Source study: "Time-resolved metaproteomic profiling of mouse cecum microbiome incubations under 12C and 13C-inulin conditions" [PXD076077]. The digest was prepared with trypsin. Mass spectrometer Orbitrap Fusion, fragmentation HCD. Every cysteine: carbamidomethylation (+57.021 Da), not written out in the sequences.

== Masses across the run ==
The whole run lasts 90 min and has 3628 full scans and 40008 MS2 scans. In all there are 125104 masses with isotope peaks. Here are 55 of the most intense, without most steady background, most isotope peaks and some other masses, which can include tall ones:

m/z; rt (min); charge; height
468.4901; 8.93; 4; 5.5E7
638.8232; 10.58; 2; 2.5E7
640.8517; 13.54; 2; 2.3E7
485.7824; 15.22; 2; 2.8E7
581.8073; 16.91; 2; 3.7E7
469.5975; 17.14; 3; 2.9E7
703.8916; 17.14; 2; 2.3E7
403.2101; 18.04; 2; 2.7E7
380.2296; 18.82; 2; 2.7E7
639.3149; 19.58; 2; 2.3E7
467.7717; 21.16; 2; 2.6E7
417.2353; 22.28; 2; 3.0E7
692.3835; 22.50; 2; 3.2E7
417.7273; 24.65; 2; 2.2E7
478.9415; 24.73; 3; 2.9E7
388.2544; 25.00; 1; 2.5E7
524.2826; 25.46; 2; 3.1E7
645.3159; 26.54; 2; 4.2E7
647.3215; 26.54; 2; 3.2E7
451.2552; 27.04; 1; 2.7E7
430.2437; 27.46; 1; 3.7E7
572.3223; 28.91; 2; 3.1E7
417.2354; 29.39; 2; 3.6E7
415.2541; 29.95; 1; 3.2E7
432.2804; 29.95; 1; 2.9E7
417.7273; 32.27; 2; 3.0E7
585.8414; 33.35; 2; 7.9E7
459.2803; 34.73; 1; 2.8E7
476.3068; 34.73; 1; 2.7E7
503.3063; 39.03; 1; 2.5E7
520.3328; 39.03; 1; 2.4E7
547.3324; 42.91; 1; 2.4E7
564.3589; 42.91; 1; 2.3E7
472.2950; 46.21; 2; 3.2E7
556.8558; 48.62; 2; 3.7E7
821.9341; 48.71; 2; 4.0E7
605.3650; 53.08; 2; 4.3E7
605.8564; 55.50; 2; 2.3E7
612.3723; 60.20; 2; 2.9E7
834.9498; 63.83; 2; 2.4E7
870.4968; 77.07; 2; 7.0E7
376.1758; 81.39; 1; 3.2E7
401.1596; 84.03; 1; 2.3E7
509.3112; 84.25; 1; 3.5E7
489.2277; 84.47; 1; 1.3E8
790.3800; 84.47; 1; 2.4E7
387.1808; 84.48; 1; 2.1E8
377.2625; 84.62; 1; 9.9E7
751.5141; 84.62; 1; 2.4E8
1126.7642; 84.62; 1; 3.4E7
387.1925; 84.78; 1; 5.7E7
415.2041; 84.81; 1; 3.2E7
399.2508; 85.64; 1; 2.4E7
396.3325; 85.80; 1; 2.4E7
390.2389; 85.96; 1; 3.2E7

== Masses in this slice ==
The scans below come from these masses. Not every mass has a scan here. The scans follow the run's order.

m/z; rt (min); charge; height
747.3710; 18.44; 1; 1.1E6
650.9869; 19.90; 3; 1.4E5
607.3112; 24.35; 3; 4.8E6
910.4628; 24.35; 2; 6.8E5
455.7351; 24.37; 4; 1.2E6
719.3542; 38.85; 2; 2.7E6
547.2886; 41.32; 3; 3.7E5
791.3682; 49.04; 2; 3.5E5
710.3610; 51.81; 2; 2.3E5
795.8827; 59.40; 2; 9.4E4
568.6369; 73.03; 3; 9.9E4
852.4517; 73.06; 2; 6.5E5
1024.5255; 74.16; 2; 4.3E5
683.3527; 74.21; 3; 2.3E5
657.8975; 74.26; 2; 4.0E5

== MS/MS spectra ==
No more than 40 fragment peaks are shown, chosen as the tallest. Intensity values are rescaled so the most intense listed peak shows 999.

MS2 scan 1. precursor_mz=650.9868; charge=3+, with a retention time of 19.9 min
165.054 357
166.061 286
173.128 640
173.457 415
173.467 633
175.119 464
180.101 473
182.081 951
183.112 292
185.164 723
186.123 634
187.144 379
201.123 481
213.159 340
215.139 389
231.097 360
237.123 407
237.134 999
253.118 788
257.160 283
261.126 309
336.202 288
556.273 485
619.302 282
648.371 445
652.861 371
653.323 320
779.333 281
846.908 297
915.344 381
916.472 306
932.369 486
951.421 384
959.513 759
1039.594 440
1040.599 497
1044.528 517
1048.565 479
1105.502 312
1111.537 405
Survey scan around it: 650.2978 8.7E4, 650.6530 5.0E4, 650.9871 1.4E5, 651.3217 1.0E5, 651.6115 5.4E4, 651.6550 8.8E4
Likeliest peptide: VHVHTEHPGDVFTYGQK - low
Fragment ions: b2 at 237.134, y2-H2O at 257.160, b3 at 336.202, y10 2+ at 556.273, y10 at 1111.537

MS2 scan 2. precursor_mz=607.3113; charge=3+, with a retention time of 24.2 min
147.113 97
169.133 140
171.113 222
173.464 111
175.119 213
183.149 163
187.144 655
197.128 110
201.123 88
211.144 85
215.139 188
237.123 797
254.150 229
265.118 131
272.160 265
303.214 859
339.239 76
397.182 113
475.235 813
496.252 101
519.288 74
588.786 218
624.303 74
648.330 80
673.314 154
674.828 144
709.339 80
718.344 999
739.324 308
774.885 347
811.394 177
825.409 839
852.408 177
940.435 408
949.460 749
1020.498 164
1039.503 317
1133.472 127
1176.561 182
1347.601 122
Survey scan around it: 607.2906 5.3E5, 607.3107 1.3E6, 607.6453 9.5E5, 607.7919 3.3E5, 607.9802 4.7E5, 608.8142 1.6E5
Likeliest peptide: GITISTAHVEYETDKR - very high
Fragment ions: b2 at 171.113, y1 at 175.119, int. IT-CO at 187.144, int. IT-H2O at 197.128, int. IS at 201.123, int. IT at 215.139, b3-H2O at 254.150, b3 at 272.160, y2 at 303.214, int. STAH at 397.182, y4 at 519.288, y9 2+ at 588.786, y10 2+ at 624.303, y5 at 648.330, y11 2+ at 674.828, y12-H2O 2+ at 709.339, y12 2+ at 718.344, y13 2+ at 774.885, y6 at 811.394, y14 2+ at 825.409, y7 at 940.435, y8 at 1039.503, y9 at 1176.561

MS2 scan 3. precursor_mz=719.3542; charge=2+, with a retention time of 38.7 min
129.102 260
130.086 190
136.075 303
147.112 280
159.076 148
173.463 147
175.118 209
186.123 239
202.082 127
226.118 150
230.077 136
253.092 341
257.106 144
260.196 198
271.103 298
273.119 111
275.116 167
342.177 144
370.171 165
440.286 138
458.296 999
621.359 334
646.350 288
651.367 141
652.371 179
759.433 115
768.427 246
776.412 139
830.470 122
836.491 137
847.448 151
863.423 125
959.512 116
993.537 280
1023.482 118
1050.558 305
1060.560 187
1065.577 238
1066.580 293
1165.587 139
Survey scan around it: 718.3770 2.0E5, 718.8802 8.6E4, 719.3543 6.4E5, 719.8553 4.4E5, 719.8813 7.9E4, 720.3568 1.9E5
Likeliest peptide: N(deam)VM(ox)DLAGVADVTSK as its M+1 isotope - low
Fragment ions: y1-H2O at 129.102, y1-NH3 at 130.086, y1 at 147.112, y8 at 776.412, y9 at 847.448

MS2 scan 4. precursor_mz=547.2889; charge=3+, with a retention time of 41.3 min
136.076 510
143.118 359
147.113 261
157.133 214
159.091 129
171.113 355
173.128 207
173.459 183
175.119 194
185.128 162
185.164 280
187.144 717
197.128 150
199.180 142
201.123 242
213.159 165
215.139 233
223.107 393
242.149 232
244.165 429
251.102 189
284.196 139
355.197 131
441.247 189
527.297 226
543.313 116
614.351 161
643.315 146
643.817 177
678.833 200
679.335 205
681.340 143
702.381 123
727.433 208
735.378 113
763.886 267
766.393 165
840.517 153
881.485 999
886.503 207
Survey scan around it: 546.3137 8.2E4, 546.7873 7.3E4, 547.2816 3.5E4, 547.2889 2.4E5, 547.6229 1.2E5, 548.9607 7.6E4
Likeliest peptide: IGLAADSMPEKPWPK - very high
Fragment ions: a2 at 143.118, y1 at 147.113, immonium W at 159.091, b2 at 171.113, int. GLA at 242.149, y2 at 244.165, b3 at 284.196, int. PEK at 355.197, y7 2+ at 441.247, y4 at 527.297, y11 2+ at 643.315, y11 2+ iso1 at 643.817, y12 2+ at 678.833, y12 2+ iso1 at 679.335, y13 2+ at 735.378, y14 2+ at 763.886, y7 at 881.485

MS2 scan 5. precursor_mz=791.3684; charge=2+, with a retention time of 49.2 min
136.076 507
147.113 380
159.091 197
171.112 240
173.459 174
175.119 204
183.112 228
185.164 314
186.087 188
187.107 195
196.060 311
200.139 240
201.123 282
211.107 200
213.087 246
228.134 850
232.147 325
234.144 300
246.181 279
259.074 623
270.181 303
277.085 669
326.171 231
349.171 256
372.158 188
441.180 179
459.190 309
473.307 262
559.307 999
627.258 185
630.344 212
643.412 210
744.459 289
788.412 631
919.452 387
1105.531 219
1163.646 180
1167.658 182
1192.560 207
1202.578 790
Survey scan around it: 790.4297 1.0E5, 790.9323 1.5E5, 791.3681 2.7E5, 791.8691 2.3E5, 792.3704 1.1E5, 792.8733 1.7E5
Likeliest peptide: EM(ox)ISWMGTAPIDSK - very high
Fragment ions: y1 at 147.113, immonium W at 159.091, int. IS-H2O at 183.112, int. IS at 201.123, b2-CH4SO at 213.087, y2 at 234.144, b2-H2O at 259.074, b2 at 277.085, b3-CH4SO at 326.171, y3 at 349.171, b3-H2O at 372.158, b4-H2O at 459.190, y5 at 559.307, y6 at 630.344, y8 at 788.412, y9 at 919.452, y10 at 1105.531, y11 at 1192.560

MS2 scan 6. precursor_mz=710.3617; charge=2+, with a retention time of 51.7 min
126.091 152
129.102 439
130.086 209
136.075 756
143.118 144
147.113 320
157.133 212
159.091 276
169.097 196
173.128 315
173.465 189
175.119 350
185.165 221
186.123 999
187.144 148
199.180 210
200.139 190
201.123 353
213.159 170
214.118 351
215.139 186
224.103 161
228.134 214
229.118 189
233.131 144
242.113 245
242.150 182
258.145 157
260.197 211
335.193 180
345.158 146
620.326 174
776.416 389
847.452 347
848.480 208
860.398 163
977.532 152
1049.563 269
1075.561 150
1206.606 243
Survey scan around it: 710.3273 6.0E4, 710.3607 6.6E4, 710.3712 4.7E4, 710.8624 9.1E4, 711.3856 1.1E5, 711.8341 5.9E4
Likeliest peptide: NVMDLAGVADVTSK - very high
Fragment ions: y1-H2O at 129.102, y1-NH3 at 130.086, y1 at 147.113, a2 at 186.123, b2 at 214.118, int. AGV at 228.134, int. LAG at 242.150, y3 at 335.193, b3 at 345.158, y6 at 620.326, y8 at 776.416, y9 at 847.452, y11 at 1075.561, y12 at 1206.606

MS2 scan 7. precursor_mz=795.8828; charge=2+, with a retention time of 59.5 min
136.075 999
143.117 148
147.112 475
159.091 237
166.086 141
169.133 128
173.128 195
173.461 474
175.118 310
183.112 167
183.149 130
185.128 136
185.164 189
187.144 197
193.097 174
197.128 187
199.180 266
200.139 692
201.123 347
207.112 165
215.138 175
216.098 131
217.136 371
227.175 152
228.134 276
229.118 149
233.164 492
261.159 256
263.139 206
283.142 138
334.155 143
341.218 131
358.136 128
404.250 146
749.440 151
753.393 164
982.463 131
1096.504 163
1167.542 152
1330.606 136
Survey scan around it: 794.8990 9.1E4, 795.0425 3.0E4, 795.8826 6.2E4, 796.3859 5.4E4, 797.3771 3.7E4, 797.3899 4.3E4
Likeliest peptide: LFYANNDWYSGIK - very high
Fragment ions: immonium Y at 136.075, y1 at 147.112, immonium W at 159.091, a2 at 233.164, b2 at 261.159, y4 at 404.250, y6 at 753.393, y8 at 982.463, y9 at 1096.504, y10 at 1167.542, y11 at 1330.606

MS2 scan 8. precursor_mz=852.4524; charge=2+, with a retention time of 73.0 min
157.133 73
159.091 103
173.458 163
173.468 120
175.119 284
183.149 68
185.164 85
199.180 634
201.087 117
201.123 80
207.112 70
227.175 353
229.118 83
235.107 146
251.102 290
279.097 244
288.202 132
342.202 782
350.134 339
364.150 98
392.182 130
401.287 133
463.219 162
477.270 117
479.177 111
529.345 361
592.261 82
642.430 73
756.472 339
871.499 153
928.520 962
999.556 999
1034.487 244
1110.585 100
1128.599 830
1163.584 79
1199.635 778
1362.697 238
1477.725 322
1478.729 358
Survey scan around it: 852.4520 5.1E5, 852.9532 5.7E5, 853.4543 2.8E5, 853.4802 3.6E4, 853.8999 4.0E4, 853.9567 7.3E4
Likeliest peptide: ILDYAEAGDNIGALLR - low; alternatively LLDYAEAGDNIGALLR - low
Fragment ions (best match): y1 at 175.119, a2 at 199.180, int. AE at 201.087, int. LD-CO at 201.123, int. YA-CO at 207.112, b2 at 227.175, int. LD at 229.118, int. YA at 235.107, int. DY-CO at 251.102, int. DY at 279.097, y2 at 288.202, b3 at 342.202, int. DYA at 350.134, int. YAE at 364.150, int. LDY at 392.182, y3 at 401.287, int. LDYA at 463.219, int. DYAE at 479.177, y5 at 529.345, y6 at 642.430, y7 at 756.472, y8 at 871.499, y9 at 928.520, y10 at 999.556, y11-H2O at 1110.585, y11 at 1128.599, y12 at 1199.635, y13 at 1362.697, y14 at 1477.725, y14 iso1 at 1478.729

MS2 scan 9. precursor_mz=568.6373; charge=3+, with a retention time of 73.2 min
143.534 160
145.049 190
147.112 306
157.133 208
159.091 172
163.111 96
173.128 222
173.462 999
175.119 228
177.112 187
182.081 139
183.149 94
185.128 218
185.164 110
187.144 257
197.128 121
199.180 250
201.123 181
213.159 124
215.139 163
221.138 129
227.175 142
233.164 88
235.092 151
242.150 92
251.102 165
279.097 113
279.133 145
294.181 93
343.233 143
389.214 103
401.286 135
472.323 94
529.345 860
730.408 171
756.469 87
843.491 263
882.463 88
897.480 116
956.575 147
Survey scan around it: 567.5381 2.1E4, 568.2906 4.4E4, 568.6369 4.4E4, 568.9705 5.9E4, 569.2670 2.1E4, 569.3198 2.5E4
Likeliest peptide: ILDYAEAGDNIGALLR - low; alternatively LLDYAEAGDNIGALLR - low
Fragment ions (best match): y1 at 175.119, a2 at 199.180, b2 at 227.175, int. IGA at 242.150, y3 at 401.286, y4 at 472.323, y5 at 529.345, y7 at 756.469

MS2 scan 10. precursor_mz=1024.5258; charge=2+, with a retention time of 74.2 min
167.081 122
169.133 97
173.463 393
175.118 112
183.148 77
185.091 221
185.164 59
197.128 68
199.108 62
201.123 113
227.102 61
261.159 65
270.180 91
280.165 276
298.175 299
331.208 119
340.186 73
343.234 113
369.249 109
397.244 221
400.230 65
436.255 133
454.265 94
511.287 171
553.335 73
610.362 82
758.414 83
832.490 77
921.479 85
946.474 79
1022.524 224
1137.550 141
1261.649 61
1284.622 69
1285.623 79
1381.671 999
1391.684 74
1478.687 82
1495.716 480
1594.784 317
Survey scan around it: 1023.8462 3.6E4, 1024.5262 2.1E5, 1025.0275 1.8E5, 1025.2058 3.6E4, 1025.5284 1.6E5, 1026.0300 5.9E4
Likeliest peptide: GVPSIVNPFDTYAQEVGVR - very high
Fragment ions: int. PS-H2O at 167.081, int. VP-CO at 169.133, y1 at 175.118, int. PS at 185.091, int. VP at 197.128, int. SI at 201.123, int. PSI-H2O at 280.165, int. PSI at 298.175, y3 at 331.208, int. VPSI at 397.244, b5-H2O at 436.255, b5 at 454.265, int. PSIVN at 511.287, b6 at 553.335, y7 at 758.414, y8 at 921.479, y17 2+ at 946.474, y9 at 1022.524, y10 at 1137.550, y11 at 1284.622, y11 iso1 at 1285.623, y12 at 1381.671, y13-NH3 at 1478.687, y13 at 1495.716, y14 at 1594.784

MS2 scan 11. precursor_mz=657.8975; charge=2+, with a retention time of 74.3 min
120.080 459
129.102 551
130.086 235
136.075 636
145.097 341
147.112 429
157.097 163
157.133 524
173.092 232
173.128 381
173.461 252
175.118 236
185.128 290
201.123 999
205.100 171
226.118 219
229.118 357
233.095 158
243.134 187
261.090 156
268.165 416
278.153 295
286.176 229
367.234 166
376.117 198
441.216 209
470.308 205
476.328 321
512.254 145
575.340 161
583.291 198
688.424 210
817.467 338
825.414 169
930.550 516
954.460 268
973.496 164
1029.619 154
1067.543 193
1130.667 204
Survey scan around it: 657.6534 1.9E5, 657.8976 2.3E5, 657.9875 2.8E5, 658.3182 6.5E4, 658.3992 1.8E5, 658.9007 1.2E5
Likeliest peptide: ALTVLELSELVK - very high
Fragment ions: y1-H2O at 129.102, y1-NH3 at 130.086, y1 at 147.112, a2 at 157.133, b2 at 185.128, b3-H2O at 268.165, b3 at 286.176, b4-H2O at 367.234, y5 at 575.340, y6 at 688.424, y7 at 817.467, y8 at 930.550, y9 at 1029.619, y10 at 1130.667

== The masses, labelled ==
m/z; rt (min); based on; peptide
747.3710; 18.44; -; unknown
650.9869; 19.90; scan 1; VHVHTEHPGDVFTYGQK (uncertain)
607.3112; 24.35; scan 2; GITISTAHVEYETDKR
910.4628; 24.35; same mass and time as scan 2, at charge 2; GITISTAHVEYETDKR
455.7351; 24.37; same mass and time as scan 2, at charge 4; GITISTAHVEYETDKR
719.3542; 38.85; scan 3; N(deam)VM(ox)DLAGVADVTSK as its M+1 isotope (uncertain)
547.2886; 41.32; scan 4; IGLAADSMPEKPWPK
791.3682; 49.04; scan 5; EM(ox)ISWMGTAPIDSK
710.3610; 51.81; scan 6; NVMDLAGVADVTSK
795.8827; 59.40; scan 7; LFYANNDWYSGIK
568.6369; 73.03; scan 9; ILDYAEAGDNIGALLR (I or L uncertain)
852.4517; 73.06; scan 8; ILDYAEAGDNIGALLR (I or L uncertain)
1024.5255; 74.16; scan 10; GVPSIVNPFDTYAQEVGVR
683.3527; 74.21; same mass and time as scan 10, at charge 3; GVPSIVNPFDTYAQEVGVR
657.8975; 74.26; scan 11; ALTVLELSELVK